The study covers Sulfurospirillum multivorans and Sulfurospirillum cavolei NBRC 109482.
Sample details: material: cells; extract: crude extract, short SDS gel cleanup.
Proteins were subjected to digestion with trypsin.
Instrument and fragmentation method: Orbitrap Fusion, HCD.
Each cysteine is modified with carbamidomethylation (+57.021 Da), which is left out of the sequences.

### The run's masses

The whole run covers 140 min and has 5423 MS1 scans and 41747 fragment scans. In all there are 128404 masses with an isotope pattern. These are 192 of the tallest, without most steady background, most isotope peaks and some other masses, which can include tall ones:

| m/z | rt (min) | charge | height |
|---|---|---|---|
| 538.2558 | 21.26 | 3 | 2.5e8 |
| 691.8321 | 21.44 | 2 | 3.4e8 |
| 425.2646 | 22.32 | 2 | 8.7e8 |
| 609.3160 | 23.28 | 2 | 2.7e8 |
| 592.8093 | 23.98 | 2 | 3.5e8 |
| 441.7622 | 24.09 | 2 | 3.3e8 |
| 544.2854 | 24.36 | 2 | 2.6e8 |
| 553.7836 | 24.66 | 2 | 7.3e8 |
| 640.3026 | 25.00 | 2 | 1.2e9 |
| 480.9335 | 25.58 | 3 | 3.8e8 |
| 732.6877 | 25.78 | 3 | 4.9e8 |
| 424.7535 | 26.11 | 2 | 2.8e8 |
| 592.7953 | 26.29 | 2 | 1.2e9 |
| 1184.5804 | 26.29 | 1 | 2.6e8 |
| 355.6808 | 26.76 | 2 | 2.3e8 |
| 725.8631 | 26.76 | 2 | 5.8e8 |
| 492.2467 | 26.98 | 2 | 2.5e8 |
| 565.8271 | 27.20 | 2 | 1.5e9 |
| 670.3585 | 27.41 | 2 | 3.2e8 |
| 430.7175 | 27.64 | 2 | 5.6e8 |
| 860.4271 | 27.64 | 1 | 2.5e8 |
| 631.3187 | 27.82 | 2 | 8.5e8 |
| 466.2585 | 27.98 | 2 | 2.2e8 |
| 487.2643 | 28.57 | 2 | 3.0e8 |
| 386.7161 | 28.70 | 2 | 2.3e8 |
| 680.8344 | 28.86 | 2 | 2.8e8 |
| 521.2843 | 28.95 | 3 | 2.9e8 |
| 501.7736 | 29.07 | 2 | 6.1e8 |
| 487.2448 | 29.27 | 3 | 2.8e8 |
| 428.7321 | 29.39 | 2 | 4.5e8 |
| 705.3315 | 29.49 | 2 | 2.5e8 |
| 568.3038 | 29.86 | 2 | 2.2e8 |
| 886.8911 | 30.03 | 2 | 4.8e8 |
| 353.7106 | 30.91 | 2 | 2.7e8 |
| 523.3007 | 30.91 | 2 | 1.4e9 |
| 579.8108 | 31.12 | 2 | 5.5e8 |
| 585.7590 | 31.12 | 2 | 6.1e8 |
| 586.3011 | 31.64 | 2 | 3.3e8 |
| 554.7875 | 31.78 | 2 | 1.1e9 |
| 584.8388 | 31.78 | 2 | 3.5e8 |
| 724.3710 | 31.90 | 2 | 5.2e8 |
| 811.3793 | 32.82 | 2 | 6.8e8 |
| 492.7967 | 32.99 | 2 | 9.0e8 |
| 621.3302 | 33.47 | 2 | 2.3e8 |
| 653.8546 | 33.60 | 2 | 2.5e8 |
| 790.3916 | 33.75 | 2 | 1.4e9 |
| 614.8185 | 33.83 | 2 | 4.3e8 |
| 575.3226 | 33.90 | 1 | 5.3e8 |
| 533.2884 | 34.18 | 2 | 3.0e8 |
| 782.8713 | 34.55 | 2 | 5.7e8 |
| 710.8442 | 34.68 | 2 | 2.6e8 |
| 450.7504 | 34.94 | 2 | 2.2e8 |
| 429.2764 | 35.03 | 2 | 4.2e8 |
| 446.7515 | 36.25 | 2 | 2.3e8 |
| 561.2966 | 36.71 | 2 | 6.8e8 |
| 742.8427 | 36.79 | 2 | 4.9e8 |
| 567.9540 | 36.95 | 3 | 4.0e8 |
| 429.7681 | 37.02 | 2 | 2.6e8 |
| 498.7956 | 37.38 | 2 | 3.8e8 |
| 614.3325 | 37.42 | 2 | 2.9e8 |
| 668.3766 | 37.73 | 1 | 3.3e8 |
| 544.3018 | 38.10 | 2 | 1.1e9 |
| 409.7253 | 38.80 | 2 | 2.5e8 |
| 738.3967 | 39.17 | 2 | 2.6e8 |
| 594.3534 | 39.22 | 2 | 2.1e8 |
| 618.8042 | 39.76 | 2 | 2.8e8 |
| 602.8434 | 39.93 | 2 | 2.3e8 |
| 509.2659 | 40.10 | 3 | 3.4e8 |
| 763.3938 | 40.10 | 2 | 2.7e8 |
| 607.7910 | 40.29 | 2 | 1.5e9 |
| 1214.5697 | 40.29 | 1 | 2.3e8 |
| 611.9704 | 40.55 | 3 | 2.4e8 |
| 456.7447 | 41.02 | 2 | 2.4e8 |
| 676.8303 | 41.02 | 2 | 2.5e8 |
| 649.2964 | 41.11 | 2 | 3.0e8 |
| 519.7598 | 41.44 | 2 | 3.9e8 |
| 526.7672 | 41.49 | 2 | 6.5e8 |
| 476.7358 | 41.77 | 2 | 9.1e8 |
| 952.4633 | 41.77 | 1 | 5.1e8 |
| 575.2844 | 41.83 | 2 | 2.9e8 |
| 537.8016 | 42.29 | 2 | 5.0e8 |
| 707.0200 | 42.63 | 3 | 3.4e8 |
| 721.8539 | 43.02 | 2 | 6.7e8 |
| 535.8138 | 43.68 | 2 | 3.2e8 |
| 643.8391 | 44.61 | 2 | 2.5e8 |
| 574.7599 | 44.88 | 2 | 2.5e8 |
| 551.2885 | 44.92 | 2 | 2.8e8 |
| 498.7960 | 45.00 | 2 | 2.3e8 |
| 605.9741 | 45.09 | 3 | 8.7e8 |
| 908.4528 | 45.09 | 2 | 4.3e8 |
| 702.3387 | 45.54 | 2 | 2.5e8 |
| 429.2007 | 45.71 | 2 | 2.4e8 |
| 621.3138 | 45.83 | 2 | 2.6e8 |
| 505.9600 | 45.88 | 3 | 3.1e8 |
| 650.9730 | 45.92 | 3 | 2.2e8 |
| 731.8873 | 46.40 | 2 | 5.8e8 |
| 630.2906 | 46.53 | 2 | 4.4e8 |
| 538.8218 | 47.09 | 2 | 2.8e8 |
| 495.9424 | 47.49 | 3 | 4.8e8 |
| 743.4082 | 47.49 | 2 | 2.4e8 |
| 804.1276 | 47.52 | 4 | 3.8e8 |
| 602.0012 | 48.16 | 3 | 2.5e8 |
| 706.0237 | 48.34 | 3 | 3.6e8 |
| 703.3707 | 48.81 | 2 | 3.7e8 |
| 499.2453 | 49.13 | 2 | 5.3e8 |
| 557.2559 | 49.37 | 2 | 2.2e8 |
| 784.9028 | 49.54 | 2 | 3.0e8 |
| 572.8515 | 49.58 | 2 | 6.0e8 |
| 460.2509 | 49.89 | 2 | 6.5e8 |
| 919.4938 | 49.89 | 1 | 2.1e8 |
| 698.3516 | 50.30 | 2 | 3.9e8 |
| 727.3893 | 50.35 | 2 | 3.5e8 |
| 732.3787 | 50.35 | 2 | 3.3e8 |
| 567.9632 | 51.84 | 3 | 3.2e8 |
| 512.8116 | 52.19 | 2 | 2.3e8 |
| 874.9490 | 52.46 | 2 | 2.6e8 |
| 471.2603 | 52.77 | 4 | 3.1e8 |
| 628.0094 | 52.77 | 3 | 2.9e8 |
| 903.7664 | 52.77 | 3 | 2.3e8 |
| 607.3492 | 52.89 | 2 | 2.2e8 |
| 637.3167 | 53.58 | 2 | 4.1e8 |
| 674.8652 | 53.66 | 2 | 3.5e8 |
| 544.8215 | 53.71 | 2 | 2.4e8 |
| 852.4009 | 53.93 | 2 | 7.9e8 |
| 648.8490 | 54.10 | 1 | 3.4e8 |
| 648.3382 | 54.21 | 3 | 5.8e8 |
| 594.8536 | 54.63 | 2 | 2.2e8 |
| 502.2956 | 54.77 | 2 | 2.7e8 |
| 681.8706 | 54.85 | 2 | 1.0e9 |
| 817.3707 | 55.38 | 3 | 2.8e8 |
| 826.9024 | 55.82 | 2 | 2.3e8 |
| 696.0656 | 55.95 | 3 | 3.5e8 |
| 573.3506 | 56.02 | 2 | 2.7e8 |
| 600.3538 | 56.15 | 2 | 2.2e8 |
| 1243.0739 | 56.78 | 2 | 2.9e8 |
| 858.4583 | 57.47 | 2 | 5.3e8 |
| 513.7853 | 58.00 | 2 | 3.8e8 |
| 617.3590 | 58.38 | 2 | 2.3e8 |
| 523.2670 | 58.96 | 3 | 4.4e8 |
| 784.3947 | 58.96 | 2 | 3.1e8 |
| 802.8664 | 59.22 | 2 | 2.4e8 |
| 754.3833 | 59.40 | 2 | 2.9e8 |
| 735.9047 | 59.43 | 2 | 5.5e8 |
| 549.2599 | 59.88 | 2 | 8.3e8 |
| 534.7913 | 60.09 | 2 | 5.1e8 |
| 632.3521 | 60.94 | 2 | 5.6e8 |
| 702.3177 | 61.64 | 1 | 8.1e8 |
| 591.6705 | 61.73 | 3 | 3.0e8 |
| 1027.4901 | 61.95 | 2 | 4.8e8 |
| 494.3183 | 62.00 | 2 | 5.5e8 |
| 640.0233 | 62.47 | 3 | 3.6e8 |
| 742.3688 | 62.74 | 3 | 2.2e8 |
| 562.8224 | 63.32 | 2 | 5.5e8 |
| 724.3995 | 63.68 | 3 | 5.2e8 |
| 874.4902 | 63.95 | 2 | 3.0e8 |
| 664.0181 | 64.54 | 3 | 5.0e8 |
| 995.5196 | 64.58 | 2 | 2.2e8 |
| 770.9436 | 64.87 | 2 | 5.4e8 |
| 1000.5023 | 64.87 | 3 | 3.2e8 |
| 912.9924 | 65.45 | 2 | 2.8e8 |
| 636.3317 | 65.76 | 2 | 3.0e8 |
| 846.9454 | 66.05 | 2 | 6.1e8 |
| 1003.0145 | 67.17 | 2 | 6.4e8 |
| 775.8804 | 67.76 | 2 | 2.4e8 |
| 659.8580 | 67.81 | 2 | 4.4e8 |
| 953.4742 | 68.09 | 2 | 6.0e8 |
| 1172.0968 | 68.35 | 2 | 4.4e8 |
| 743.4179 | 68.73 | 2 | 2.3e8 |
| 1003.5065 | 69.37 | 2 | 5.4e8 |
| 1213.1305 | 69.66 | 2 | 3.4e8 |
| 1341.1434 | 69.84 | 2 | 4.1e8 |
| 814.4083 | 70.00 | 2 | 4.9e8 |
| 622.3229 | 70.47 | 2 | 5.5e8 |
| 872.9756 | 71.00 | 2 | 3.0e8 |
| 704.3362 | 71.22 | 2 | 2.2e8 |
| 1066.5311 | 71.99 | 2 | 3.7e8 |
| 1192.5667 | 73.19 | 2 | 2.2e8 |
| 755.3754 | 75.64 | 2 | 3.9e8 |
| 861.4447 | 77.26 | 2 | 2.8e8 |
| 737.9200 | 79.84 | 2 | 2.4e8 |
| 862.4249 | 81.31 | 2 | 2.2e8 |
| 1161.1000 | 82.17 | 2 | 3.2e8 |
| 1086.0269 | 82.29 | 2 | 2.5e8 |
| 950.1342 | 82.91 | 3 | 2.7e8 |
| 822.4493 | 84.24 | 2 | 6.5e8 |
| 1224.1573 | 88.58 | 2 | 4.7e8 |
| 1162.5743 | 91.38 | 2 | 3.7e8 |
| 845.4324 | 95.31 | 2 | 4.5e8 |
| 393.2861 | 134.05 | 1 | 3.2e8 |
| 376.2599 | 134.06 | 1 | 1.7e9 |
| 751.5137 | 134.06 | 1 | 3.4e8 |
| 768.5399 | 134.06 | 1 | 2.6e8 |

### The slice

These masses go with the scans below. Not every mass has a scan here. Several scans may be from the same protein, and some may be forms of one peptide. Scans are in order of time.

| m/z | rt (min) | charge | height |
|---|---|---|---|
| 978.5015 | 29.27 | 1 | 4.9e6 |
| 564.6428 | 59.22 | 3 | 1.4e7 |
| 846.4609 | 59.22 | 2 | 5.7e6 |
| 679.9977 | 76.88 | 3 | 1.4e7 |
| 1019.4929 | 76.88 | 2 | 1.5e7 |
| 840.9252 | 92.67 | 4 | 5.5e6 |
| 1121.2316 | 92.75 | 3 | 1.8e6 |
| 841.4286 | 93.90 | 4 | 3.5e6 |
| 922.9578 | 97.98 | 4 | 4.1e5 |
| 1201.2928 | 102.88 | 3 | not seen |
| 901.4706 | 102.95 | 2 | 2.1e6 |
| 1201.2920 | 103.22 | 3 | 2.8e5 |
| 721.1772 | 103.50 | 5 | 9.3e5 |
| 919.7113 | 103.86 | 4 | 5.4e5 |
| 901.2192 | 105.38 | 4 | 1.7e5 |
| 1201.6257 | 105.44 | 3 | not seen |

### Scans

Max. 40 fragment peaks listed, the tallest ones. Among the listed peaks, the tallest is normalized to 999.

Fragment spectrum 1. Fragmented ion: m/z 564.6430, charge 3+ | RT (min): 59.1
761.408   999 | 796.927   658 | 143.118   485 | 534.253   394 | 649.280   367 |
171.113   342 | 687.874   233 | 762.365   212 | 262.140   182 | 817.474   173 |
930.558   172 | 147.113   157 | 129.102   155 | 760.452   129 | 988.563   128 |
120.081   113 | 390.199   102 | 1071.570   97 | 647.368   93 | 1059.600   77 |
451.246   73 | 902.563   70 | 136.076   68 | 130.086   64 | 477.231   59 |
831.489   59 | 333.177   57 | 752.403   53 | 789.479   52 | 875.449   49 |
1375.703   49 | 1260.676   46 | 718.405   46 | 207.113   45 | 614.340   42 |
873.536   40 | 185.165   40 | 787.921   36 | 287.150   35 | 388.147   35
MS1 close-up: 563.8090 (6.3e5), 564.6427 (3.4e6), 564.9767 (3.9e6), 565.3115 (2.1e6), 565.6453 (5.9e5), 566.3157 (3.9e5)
Candidate sequences:
#1 VAFFRPVILDGSGADK (very strong)
Protein: Phosphate acetyltransferase (pta, A0AA86DY27)
Annotated peaks:
- 147.113: y_1
- 262.140: y_2
- 333.177: y_3
- 390.199: y_4
- 477.231: y_5
- 534.253: y_6
- 649.280: y_7
- 762.365: y_8
- 875.449: y_9
- 1071.570: y_11
- 614.340: y_12 2+
- 687.874: y_13 2+
- 761.408: y_14 2+
- 796.927: y_15 2+
- 171.113: b_2
- 718.405: b_6
- 817.474: b_7
- 930.558: b_8
- 129.102: y_1-H2O
- 130.086: y_1-NH3
- 752.403: y_14-H2O 2+
- 787.921: y_15-H2O 2+
- 143.118: a_2
- 789.479: a_7
- 902.563: a_8
- 451.246: FFR internal
- 120.081: Imm-F

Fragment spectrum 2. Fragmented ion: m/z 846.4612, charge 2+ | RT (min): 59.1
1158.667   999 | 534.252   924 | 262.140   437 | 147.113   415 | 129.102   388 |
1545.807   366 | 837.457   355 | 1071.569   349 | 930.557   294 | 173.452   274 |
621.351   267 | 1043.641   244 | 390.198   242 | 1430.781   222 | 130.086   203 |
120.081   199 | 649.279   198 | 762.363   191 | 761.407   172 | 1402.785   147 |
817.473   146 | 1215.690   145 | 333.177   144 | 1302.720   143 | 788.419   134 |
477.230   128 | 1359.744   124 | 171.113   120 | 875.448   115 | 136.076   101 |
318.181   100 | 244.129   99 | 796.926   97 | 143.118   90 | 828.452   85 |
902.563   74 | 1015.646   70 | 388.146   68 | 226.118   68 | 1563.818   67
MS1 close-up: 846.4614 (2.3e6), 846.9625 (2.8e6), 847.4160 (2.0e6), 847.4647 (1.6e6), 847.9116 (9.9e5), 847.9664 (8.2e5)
The same neutral mass as scan 1, at another charge and at about the same time. Shared peaks include scan 1's y_5, y_6, y_7, y_8, y_9, y_11, y_14 2+ and y_15 2+.
Candidate sequences:
#1 VAFFRPVILDGSGADK (very strong)
Protein: Phosphate acetyltransferase (pta, A0AA86DY27)
Annotated peaks:
- 147.113: y_1
- 262.140: y_2
- 333.177: y_3
- 390.198: y_4
- 477.230: y_5
- 534.252: y_6
- 649.279: y_7
- 762.363: y_8
- 875.448: y_9
- 1071.569: y_11
- 761.407: y_14 2+
- 796.926: y_15 2+
- 171.113: b_2
- 318.181: b_3
- 621.351: b_5
- 817.473: b_7
- 930.557: b_8
- 1043.641: b_9
- 1158.667: b_10
- 1215.690: b_11
- 1302.720: b_12
- 1359.744: b_13
- 1430.781: b_14
- 1545.807: b_15
- 129.102: y_1-H2O
- 130.086: y_1-NH3
- 244.129: y_2-H2O
- 788.419: y_15-NH3 2+
- 143.118: a_2
- 902.563: a_8
- 1015.646: a_9
- 1402.785: a_14
- 837.457: parent-H2O 2+
- 120.081: Imm-F

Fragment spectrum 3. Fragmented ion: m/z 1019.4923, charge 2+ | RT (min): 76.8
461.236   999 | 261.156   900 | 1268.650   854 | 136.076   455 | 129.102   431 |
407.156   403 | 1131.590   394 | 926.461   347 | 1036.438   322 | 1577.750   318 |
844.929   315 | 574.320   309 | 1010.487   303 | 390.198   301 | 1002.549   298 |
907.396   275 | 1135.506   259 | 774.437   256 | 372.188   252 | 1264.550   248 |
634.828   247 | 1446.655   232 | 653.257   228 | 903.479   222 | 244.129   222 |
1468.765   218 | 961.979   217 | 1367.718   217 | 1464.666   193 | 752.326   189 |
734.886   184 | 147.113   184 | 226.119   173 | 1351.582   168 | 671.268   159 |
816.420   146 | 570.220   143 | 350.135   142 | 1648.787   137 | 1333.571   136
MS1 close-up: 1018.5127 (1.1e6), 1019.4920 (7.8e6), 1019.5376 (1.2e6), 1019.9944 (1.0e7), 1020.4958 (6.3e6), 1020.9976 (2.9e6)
Candidate sequences:
#1 DAYGYTVHEVESLIAENK (very strong)
Protein: Phosphate acetyltransferase (pta, A0AA86DY27)
Annotated peaks:
- 147.113: y_1
- 261.156: y_2
- 390.198: y_3
- 461.236: y_4
- 574.320: y_5
- 774.437: y_7
- 903.479: y_8
- 1002.549: y_9
- 1131.590: y_10
- 1268.650: y_11
- 634.828: y_11 2+
- 1367.718: y_12
- 1468.765: y_13
- 734.886: y_13 2+
- 816.420: y_14 2+
- 844.929: y_15 2+
- 926.461: y_16 2+
- 961.979: y_17 2+
- 350.135: b_3
- 407.156: b_4
- 570.220: b_5
- 671.268: b_6
- 907.396: b_8
- 1036.438: b_9
- 1135.506: b_10
- 1264.550: b_11
- 1351.582: b_12
- 1464.666: b_13
- 1577.750: b_14
- 1648.787: b_15
- 129.102: y_1-H2O
- 244.129: y_2-NH3
- 372.188: y_3-H2O
- 653.257: b_6-H2O
- 752.326: b_7-H2O
- 1333.571: b_12-H2O
- 1446.655: b_13-H2O
- 1010.487: parent-H2O 2+
- 136.076: Imm-Y

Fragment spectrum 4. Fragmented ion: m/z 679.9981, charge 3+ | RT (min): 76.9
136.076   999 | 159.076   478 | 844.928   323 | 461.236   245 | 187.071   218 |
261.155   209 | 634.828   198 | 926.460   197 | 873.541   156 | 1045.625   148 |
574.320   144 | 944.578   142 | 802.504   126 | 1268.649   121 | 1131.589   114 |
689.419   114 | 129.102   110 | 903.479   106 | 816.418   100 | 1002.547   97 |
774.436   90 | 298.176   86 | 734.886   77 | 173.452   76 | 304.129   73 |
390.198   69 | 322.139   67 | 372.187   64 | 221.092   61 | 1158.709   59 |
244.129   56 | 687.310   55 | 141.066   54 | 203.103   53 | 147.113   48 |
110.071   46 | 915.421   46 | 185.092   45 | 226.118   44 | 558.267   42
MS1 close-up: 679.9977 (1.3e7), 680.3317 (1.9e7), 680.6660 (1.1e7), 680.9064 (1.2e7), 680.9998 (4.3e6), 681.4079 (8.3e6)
Same neutral mass as scan 3, in a different charge state and at about the same time. The peaks in common include that scan's y_9, y_10, y_11, y_11 2+, y_13 2+, y_14 2+, y_15 2+ and y_16 2+.
Candidate sequences:
#1 DAYGYTVHEVESLIAENK (very strong)
Protein: Phosphate acetyltransferase (pta, A0AA86DY27)
Annotated peaks:
- 147.113: y_1
- 261.155: y_2
- 390.198: y_3
- 461.236: y_4
- 574.320: y_5
- 774.436: y_7
- 903.479: y_8
- 1002.547: y_9
- 1131.589: y_10
- 1268.649: y_11
- 634.828: y_11 2+
- 734.886: y_13 2+
- 816.418: y_14 2+
- 844.928: y_15 2+
- 926.460: y_16 2+
- 187.071: b_2
- 129.102: y_1-H2O
- 244.129: y_2-NH3
- 372.187: y_3-H2O
- 159.076: a_2
- 322.139: a_3
- 221.092: YG internal
- 110.071: Imm-H
- 136.076: Imm-Y
Probable second peptide in the scan: TTLTAAISAVLATK (2+), giving b_2 203.103, y_7 689.419, y_8 802.504, y_9 873.541, y_10 944.578, y_11 1045.625, y_12 1158.709

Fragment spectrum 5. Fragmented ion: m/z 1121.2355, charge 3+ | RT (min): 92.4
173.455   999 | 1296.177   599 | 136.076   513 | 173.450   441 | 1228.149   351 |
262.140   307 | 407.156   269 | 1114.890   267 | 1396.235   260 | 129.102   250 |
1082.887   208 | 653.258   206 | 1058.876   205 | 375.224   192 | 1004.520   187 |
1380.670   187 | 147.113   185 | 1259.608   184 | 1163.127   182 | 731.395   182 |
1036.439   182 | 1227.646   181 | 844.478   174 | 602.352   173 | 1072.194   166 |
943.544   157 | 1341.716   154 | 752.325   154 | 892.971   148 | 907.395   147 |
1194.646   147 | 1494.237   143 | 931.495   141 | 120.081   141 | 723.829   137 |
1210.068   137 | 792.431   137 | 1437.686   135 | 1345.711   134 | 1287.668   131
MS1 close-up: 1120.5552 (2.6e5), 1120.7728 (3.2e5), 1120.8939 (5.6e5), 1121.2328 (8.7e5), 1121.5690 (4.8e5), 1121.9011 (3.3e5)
Candidate sequences:
#1 DAYGYTVHEVESLIAENKFNHVLENLIDK isolated at M+1 (very strong)
Protein: Phosphate acetyltransferase (pta, A0AA86DY27)
Annotated peaks:
- 147.113: y_1
- 262.140: y_2
- 375.224: y_3
- 602.352: y_5
- 731.395: y_6
- 844.478: y_7
- 943.544: y_8
- 1194.646: y_10
- 1341.716: y_11
- 792.431: y_13 2+
- 1163.127: y_20 2+
- 1227.646: y_21 2+
- 1296.177: y_22 2+
- 1345.711: y_23 2+
- 1396.235: y_24 2+
- 1004.520: y_26 3+
- 1058.876: y_27 3+
- 407.156: b_4
- 907.395: b_8
- 1036.439: b_9
- 129.102: y_1-H2O
- 1287.668: y_22-NH3 2+
- 653.258: b_6-H2O
- 752.325: b_7-H2O
- 723.829: b_13-H2O 2+
- 1114.890: parent-H2O 3+
- 120.081: Imm-F
- 136.076: Imm-Y
- 1228.149: y_21 2+ isotope

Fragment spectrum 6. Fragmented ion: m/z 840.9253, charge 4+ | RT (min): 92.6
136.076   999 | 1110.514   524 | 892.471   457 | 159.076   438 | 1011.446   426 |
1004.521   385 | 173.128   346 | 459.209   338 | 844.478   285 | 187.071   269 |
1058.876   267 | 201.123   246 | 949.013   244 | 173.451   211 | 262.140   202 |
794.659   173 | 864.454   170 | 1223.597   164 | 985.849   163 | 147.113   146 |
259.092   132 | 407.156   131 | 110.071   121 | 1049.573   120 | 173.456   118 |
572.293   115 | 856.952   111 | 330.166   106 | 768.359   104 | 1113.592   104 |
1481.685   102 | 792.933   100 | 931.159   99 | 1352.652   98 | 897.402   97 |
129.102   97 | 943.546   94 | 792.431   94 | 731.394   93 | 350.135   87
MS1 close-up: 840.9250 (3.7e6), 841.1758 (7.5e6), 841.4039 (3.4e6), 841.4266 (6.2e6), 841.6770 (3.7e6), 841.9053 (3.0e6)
Against scan 3, this peptide measures about 1322.70 Da heavier. The peaks in common include that scan's b_3, b_4 and y_1.
Candidate sequences:
#1 DAYGYTVHEVESLIAENKFNHVLENLIDK (very strong)
Protein: Phosphate acetyltransferase (pta, A0AA86DY27)
Annotated peaks:
- 147.113: y_1
- 262.140: y_2
- 731.394: y_6
- 844.478: y_7
- 943.546: y_8
- 792.431: y_13 2+
- 856.952: y_14 2+
- 892.471: y_15 2+
- 949.013: y_16 2+
- 1113.592: y_19 2+
- 864.454: y_22 3+
- 931.159: y_24 3+
- 1004.521: y_26 3+
- 1058.876: y_27 3+
- 187.071: b_2
- 350.135: b_3
- 407.156: b_4
- 129.102: y_1-H2O
- 159.076: a_2
- 110.071: Imm-H
- 136.076: Imm-Y
- 792.933: y_13 2+ isotope
Probable second peptide in the scan: SIEEIVNEMEDFVK (2+), giving b_2 201.123, b_3 330.166, b_4 459.209, b_5 572.293, y_6 768.359, y_7 897.402, y_8 1011.446, y_9 1110.514, y_10 1223.597, y_12 1481.685

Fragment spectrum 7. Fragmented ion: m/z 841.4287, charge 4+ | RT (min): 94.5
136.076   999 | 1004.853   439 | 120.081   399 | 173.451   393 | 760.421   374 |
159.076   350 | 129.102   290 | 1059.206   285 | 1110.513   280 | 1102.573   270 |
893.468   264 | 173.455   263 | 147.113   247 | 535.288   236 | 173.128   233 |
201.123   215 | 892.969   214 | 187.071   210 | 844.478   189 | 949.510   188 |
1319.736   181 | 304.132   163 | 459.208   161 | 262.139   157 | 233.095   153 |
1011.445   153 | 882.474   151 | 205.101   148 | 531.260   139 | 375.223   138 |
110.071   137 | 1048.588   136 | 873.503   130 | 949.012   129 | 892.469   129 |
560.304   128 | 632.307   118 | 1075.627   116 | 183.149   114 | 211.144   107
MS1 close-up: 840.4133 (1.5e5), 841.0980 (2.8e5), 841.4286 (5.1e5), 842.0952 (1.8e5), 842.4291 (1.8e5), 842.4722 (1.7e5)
Candidate sequences:
#1 DAYGYTVHEVESLIAENKFNHVLENLIDK isolated at M+2 (strong)
Protein: Phosphate acetyltransferase (pta, A0AA86DY27)
Annotated peaks:
- 147.113: y_1
- 262.139: y_2
- 375.223: y_3
- 844.478: y_7
- 892.469: y_15 2+
- 949.012: y_16 2+
- 187.071: b_2
- 129.102: y_1-H2O
- 159.076: a_2
- 110.071: Imm-H
- 120.081: Imm-F
- 136.076: Imm-Y
- 892.969: y_15 2+ isotope
- 893.468: y_15 2+ 2nd isotope
- 949.510: y_16 2+ isotope

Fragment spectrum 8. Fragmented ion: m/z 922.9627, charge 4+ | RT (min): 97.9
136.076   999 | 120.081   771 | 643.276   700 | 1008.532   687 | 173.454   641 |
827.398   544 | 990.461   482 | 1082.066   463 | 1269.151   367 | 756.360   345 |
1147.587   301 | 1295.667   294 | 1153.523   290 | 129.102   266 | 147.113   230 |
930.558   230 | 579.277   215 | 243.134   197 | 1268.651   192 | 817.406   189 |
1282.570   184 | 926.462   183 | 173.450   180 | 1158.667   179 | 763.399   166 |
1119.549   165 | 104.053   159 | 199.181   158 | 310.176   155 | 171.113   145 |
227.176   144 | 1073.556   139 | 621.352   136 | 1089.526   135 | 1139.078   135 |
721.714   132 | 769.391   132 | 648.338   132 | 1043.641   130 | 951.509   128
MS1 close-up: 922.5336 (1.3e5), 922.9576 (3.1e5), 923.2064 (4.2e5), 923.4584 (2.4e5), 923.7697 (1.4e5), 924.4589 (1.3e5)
Compared with scan 2, the neutral mass is about 1996.91 Da heavier. The peaks in common include that scan's b_2, b_5, b_8, b_9, b_10 and y_1.
Candidate sequences:
#1 VAFFRPVILDGSGADKDINFMLEYYALGM[Oxidation]EYK (strong)
Protein: Phosphate acetyltransferase (pta, A0AA86DY27)
Annotated peaks:
- 147.113: y_1
- 310.176: y_2
- 643.276: y_5
- 756.360: y_6
- 827.398: y_7
- 990.461: y_8
- 1153.523: y_9
- 1282.570: y_10
- 171.113: b_2
- 621.352: b_5
- 930.558: b_8
- 1043.641: b_9
- 1158.667: b_10
- 951.509: b_18 2+
- 1008.532: b_19 2+
- 1082.066: b_20 2+
- 721.714: b_20 3+
- 1147.587: b_21 2+
- 1268.651: b_23 2+
- 129.102: y_1-H2O
- 579.277: y_5-CH4SO
- 763.399: y_7-CH4SO
- 926.462: y_8-CH4SO
- 1089.526: y_9-CH4SO
- 1073.556: b_20-NH3 2+
- 1139.078: b_21-NH3 2+
- 199.181: IL-CO internal
- 227.176: IL internal
- 243.134: LE internal
- 104.053: Imm-M
- 120.081: Imm-F
- 136.076: Imm-Y
- 1269.151: b_23 2+ isotope

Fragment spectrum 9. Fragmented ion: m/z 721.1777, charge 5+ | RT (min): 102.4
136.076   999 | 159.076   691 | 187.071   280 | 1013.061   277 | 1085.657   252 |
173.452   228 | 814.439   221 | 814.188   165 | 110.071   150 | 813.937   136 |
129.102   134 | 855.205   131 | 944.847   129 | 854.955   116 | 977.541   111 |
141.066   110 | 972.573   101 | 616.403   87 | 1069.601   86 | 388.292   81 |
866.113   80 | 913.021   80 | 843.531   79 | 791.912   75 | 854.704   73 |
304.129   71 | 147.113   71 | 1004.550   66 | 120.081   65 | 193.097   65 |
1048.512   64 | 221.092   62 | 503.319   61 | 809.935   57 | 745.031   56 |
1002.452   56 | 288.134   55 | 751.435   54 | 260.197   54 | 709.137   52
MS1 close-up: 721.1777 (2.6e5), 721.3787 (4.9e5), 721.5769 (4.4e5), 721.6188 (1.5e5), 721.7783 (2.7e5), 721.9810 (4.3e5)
Relative to scan 6, the neutral mass is about 241.18 Da heavier. Shared peaks include that scan's b_2 and y_1. Shifted by that mass, divided by the ion's charge: that scan's y_2 to 503.319 (y_4 here), y_6 to 972.573 (y_8 here), y_7 to 1085.657 (y_9 here), y_13 2+ to 913.021 (y_15 2+ here), y_14 2+ to 977.541 (y_16 2+ here).
Candidate sequences:
#1 DAYGYTVHEVESLIAENKFNHVLENLIDKLK (strong)
Protein: Phosphate acetyltransferase (pta, A0AA86DY27)
Annotated peaks:
- 147.113: y_1
- 260.197: y_2
- 388.292: y_3
- 503.319: y_4
- 616.403: y_5
- 843.531: y_7
- 972.573: y_8
- 1085.657: y_9
- 913.021: y_15 2+
- 977.541: y_16 2+
- 1013.061: y_17 2+
- 1069.601: y_18 2+
- 944.847: y_24 3+
- 187.071: b_2
- 129.102: y_1-H2O
- 1004.550: y_17-NH3 2+
- 159.076: a_2
- 193.097: YG-CO internal
- 221.092: YG internal
- 110.071: Imm-H
- 120.081: Imm-F
- 136.076: Imm-Y

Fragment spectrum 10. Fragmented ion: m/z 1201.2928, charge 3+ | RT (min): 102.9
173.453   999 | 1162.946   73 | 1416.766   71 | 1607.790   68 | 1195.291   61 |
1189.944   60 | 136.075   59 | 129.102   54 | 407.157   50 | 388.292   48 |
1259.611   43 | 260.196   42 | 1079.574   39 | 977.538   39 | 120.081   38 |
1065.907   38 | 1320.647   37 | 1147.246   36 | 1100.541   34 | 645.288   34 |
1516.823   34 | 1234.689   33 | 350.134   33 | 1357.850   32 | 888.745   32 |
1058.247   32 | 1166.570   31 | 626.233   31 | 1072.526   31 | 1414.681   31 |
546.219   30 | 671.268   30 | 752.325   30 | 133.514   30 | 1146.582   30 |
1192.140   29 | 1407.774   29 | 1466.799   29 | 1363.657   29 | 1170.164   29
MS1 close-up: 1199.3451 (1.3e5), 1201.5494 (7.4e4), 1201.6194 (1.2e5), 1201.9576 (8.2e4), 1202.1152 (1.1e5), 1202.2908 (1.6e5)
Same neutral mass as scan 9, at another charge and at about the same time. Recurring here: scan 9's y_2, y_3 and y_16 2+.
Candidate sequences:
#1 DAYGYTVHEVESLIAENKFNHVLENLIDKLK (strong)
Protein: Phosphate acetyltransferase (pta, A0AA86DY27)
Annotated peaks:
- 260.196: y_2
- 388.292: y_3
- 977.538: y_16 2+
- 1416.766: y_24 2+
- 1516.823: y_26 2+
- 1162.946: y_30 3+
- 350.134: b_3
- 407.157: b_4
- 671.268: b_6
- 1607.790: b_28 2+
- 129.102: y_1-H2O
- 1407.774: y_24-H2O 2+
- 752.325: b_7-H2O
- 1195.291: parent-H2O 3+
- 120.081: Imm-F
- 136.075: Imm-Y

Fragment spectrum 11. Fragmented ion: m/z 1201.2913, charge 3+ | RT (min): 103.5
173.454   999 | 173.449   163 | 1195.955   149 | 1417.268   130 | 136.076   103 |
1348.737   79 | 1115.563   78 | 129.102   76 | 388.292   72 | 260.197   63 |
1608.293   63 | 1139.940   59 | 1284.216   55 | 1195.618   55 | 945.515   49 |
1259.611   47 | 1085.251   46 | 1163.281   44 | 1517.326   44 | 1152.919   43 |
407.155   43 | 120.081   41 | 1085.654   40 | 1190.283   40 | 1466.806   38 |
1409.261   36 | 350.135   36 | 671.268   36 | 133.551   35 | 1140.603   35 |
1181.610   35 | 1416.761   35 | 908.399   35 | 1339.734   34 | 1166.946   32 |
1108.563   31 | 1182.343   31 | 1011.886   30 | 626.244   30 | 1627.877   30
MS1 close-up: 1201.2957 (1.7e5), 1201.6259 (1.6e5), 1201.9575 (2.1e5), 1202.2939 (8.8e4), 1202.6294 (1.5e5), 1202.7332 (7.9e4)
Same neutral mass as scan 9, in a different charge state. Shared peaks include that scan's y_2, y_3 and y_9.
Candidate sequences:
#1 DAYGYTVHEVESLIAENKFNHVLENLIDKLK (weak)
Protein: Phosphate acetyltransferase (pta, A0AA86DY27), if the peptide is right
Annotated peaks:
- 260.197: y_2
- 388.292: y_3
- 1085.654: y_9
- 1416.761: y_24 2+
- 350.135: b_3
- 407.155: b_4
- 671.268: b_6
- 129.102: y_1-H2O
- 1339.734: y_23-NH3 2+
- 1195.618: parent-NH3 3+
- 120.081: Imm-F
- 136.076: Imm-Y
- 1195.955: parent-NH3 3+ isotope

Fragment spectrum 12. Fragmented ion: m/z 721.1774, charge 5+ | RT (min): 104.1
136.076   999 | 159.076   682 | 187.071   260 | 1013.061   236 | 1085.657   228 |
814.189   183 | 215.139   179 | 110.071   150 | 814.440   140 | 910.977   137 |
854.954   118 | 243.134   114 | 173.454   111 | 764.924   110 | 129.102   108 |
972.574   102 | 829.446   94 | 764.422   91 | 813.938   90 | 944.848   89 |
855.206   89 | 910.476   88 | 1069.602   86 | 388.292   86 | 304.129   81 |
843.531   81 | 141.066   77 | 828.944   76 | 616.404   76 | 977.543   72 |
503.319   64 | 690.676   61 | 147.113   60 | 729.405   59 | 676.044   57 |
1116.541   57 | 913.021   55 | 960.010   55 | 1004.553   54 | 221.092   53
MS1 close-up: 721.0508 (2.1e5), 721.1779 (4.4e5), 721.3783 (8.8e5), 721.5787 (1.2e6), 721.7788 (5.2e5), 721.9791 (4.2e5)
Same precursor as scan 9, but 2 min later. Recurring here: that scan's y_7, y_8, y_9, y_15 2+, y_16 2+, y_17 2+, y_18 2+ and y_24 3+.
Candidate sequences:
#1 DAYGYTVHEVESLIAENKFNHVLENLIDKLK (strong)
Protein: Phosphate acetyltransferase (pta, A0AA86DY27)
Annotated peaks:
- 147.113: y_1
- 388.292: y_3
- 503.319: y_4
- 616.404: y_5
- 843.531: y_7
- 972.574: y_8
- 1085.657: y_9
- 913.021: y_15 2+
- 977.543: y_16 2+
- 1013.061: y_17 2+
- 1069.602: y_18 2+
- 944.848: y_24 3+
- 187.071: b_2
- 129.102: y_1-H2O
- 1004.553: y_17-NH3 2+
- 159.076: a_2
- 215.139: LE-CO internal
- 221.092: YG internal
- 243.134: LE internal
- 110.071: Imm-H
- 136.076: Imm-Y

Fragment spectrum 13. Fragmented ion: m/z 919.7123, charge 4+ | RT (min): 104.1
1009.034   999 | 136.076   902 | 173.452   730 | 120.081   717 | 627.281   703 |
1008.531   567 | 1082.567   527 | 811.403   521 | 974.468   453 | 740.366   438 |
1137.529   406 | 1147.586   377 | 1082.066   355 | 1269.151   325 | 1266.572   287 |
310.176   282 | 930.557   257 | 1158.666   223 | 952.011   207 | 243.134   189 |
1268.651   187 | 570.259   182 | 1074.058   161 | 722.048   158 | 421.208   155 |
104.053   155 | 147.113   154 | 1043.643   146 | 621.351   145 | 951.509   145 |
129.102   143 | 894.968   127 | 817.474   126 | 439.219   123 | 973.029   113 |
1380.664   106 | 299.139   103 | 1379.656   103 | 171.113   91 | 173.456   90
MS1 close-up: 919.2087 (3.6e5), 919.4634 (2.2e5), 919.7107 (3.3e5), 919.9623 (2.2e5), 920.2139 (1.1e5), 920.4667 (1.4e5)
Candidate sequences:
#1 VAFFRPVILDGSGADKDINFMLEYYALGMEYK isolated at M+3 (very strong)
Protein: Phosphate acetyltransferase (pta, A0AA86DY27)
Annotated peaks:
- 147.113: y_1
- 310.176: y_2
- 439.219: y_3
- 570.259: y_4
- 627.281: y_5
- 740.366: y_6
- 811.403: y_7
- 974.468: y_8
- 1137.529: y_9
- 1266.572: y_10
- 1379.656: y_11
- 171.113: b_2
- 621.351: b_5
- 817.474: b_7
- 930.557: b_8
- 1043.643: b_9
- 1158.666: b_10
- 894.968: b_17 2+
- 951.509: b_18 2+
- 1008.531: b_19 2+
- 1082.066: b_20 2+
- 1147.586: b_21 2+
- 1268.651: b_23 2+
- 129.102: y_1-H2O
- 421.208: y_3-H2O
- 243.134: LE internal
- 104.053: Imm-M
- 120.081: Imm-F
- 136.076: Imm-Y
- 952.011: b_18 2+ isotope
- 1009.034: b_19 2+ isotope
- 1082.567: b_20 2+ isotope
- 1269.151: b_23 2+ isotope
- 1380.664: y_11 isotope

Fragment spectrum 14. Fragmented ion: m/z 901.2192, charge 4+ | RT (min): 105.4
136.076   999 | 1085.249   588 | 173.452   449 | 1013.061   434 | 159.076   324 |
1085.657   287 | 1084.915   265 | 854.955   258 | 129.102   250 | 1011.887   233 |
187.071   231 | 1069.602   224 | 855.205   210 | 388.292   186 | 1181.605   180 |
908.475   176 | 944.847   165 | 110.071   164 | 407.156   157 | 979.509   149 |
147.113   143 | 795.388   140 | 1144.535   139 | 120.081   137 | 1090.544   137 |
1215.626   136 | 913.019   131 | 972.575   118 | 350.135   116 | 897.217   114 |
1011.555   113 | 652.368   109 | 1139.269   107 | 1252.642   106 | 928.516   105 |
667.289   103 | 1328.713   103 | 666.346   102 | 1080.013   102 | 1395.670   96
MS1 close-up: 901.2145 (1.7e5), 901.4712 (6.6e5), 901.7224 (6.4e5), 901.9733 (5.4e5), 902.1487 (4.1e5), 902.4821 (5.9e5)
The same neutral mass as scan 12, at another charge. Recurring here: that scan's y_1, y_3, y_8, y_9, y_15 2+, y_17 2+, y_18 2+ and y_24 3+.
Candidate sequences:
#1 DAYGYTVHEVESLIAENKFNHVLENLIDKLK (strong)
Protein: Phosphate acetyltransferase (pta, A0AA86DY27)
Annotated peaks:
- 147.113: y_1
- 388.292: y_3
- 972.575: y_8
- 1085.657: y_9
- 913.019: y_15 2+
- 1013.061: y_17 2+
- 1069.602: y_18 2+
- 944.847: y_24 3+
- 1011.555: y_26 3+
- 1084.915: y_28 3+
- 1139.269: y_29 3+
- 187.071: b_2
- 350.135: b_3
- 407.156: b_4
- 129.102: y_1-H2O
- 667.289: b_12-H2O 2+
- 159.076: a_2
- 110.071: Imm-H
- 120.081: Imm-F
- 136.076: Imm-Y
- 1011.887: y_26 3+ isotope
- 1085.249: y_28 3+ isotope

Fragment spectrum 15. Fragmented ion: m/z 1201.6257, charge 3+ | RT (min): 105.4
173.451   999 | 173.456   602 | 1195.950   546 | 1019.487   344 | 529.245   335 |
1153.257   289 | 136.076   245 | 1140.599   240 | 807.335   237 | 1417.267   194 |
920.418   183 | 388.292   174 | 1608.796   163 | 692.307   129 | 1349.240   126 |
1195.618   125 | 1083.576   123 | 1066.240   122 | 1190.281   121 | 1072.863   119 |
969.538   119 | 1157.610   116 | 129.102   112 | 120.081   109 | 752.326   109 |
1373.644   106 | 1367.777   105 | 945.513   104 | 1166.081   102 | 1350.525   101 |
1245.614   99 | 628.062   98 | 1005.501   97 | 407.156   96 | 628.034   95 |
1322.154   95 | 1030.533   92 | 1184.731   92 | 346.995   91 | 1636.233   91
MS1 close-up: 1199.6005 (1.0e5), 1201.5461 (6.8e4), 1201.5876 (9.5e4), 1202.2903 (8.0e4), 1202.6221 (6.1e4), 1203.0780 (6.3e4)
Candidate sequences:
#1 DAYGYTVHEVESLIAENKFNHVLENLIDKLK isolated at M+1 (weak)
Protein: Phosphate acetyltransferase (pta, A0AA86DY27), if the peptide is right
Annotated peaks:
- 388.292: y_3
- 1184.731: y_10
- 407.156: b_4
- 129.102: y_1-H2O
- 752.326: b_7-H2O
- 1195.618: parent-NH3 3+
- 120.081: Imm-F
- 136.076: Imm-Y
- 1195.950: parent-NH3 3+ isotope

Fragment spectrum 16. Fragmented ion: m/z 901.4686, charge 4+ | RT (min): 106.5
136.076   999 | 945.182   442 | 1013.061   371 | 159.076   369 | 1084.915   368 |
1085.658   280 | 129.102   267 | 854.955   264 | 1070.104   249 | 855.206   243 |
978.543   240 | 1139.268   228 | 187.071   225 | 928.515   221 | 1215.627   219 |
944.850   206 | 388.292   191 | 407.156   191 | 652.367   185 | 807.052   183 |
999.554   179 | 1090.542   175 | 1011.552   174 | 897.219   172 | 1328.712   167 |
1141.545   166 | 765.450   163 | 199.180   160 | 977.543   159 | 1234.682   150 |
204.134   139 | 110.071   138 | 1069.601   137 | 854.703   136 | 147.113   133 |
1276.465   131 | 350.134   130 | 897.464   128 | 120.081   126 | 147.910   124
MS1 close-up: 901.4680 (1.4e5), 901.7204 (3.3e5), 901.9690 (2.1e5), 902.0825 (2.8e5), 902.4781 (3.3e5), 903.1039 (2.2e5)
Candidate sequences:
#1 DAYGYTVHEVESLIAENKFNHVLENLIDKLK isolated at M+1 (strong)
Protein: Phosphate acetyltransferase (pta, A0AA86DY27)
Annotated peaks:
- 147.113: y_1
- 388.292: y_3
- 1085.658: y_9
- 977.543: y_16 2+
- 1013.061: y_17 2+
- 1069.601: y_18 2+
- 944.850: y_24 3+
- 1011.552: y_26 3+
- 1084.915: y_28 3+
- 1139.268: y_29 3+
- 854.703: y_29 4+
- 187.071: b_2
- 350.134: b_3
- 407.156: b_4
- 129.102: y_1-H2O
- 159.076: a_2
- 110.071: Imm-H
- 120.081: Imm-F
- 136.076: Imm-Y
- 854.955: y_29 4+ isotope
- 855.206: y_29 4+ 2nd isotope
- 945.182: y_24 3+ isotope
- 1070.104: y_18 2+ isotope

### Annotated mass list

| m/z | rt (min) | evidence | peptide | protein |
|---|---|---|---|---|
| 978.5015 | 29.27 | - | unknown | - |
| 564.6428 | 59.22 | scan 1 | VAFFRPVILDGSGADK | pta |
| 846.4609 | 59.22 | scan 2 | VAFFRPVILDGSGADK | pta |
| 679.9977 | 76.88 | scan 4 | DAYGYTVHEVESLIAENK | pta |
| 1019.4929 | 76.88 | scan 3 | DAYGYTVHEVESLIAENK | pta |
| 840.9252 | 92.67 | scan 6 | DAYGYTVHEVESLIAENKFNHVLENLIDK | pta |
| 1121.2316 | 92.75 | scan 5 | DAYGYTVHEVESLIAENKFNHVLENLIDK isolated at M+1 | pta |
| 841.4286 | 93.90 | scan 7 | DAYGYTVHEVESLIAENKFNHVLENLIDK isolated at M+2 | pta |
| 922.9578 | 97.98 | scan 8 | VAFFRPVILDGSGADKDINFMLEYYALGM[Oxidation]EYK | pta |
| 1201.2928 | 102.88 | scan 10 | DAYGYTVHEVESLIAENKFNHVLENLIDKLK | pta |
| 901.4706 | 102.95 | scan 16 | DAYGYTVHEVESLIAENKFNHVLENLIDKLK isolated at M+1 | pta |
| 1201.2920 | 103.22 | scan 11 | DAYGYTVHEVESLIAENKFNHVLENLIDKLK (uncertain) | pta, if the peptide is right |
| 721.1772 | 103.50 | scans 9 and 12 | DAYGYTVHEVESLIAENKFNHVLENLIDKLK | pta |
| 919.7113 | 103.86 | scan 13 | VAFFRPVILDGSGADKDINFMLEYYALGMEYK isolated at M+3 | pta |
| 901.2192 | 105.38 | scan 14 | DAYGYTVHEVESLIAENKFNHVLENLIDKLK | pta |
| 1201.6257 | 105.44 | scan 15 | DAYGYTVHEVESLIAENKFNHVLENLIDKLK isolated at M+1 (only a guess) | pta, if the peptide is right |

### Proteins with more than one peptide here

- Scans 1, 2, 3, 4, 5, 6, 7, 8, 9, 10, 12, 13, 14 and 16: 5 peptides of Phosphate acetyltransferase (pta, A0AA86DY27). These scans cover residues 35-97 of its 702 residues. Scans 11 and 15 may belong here too.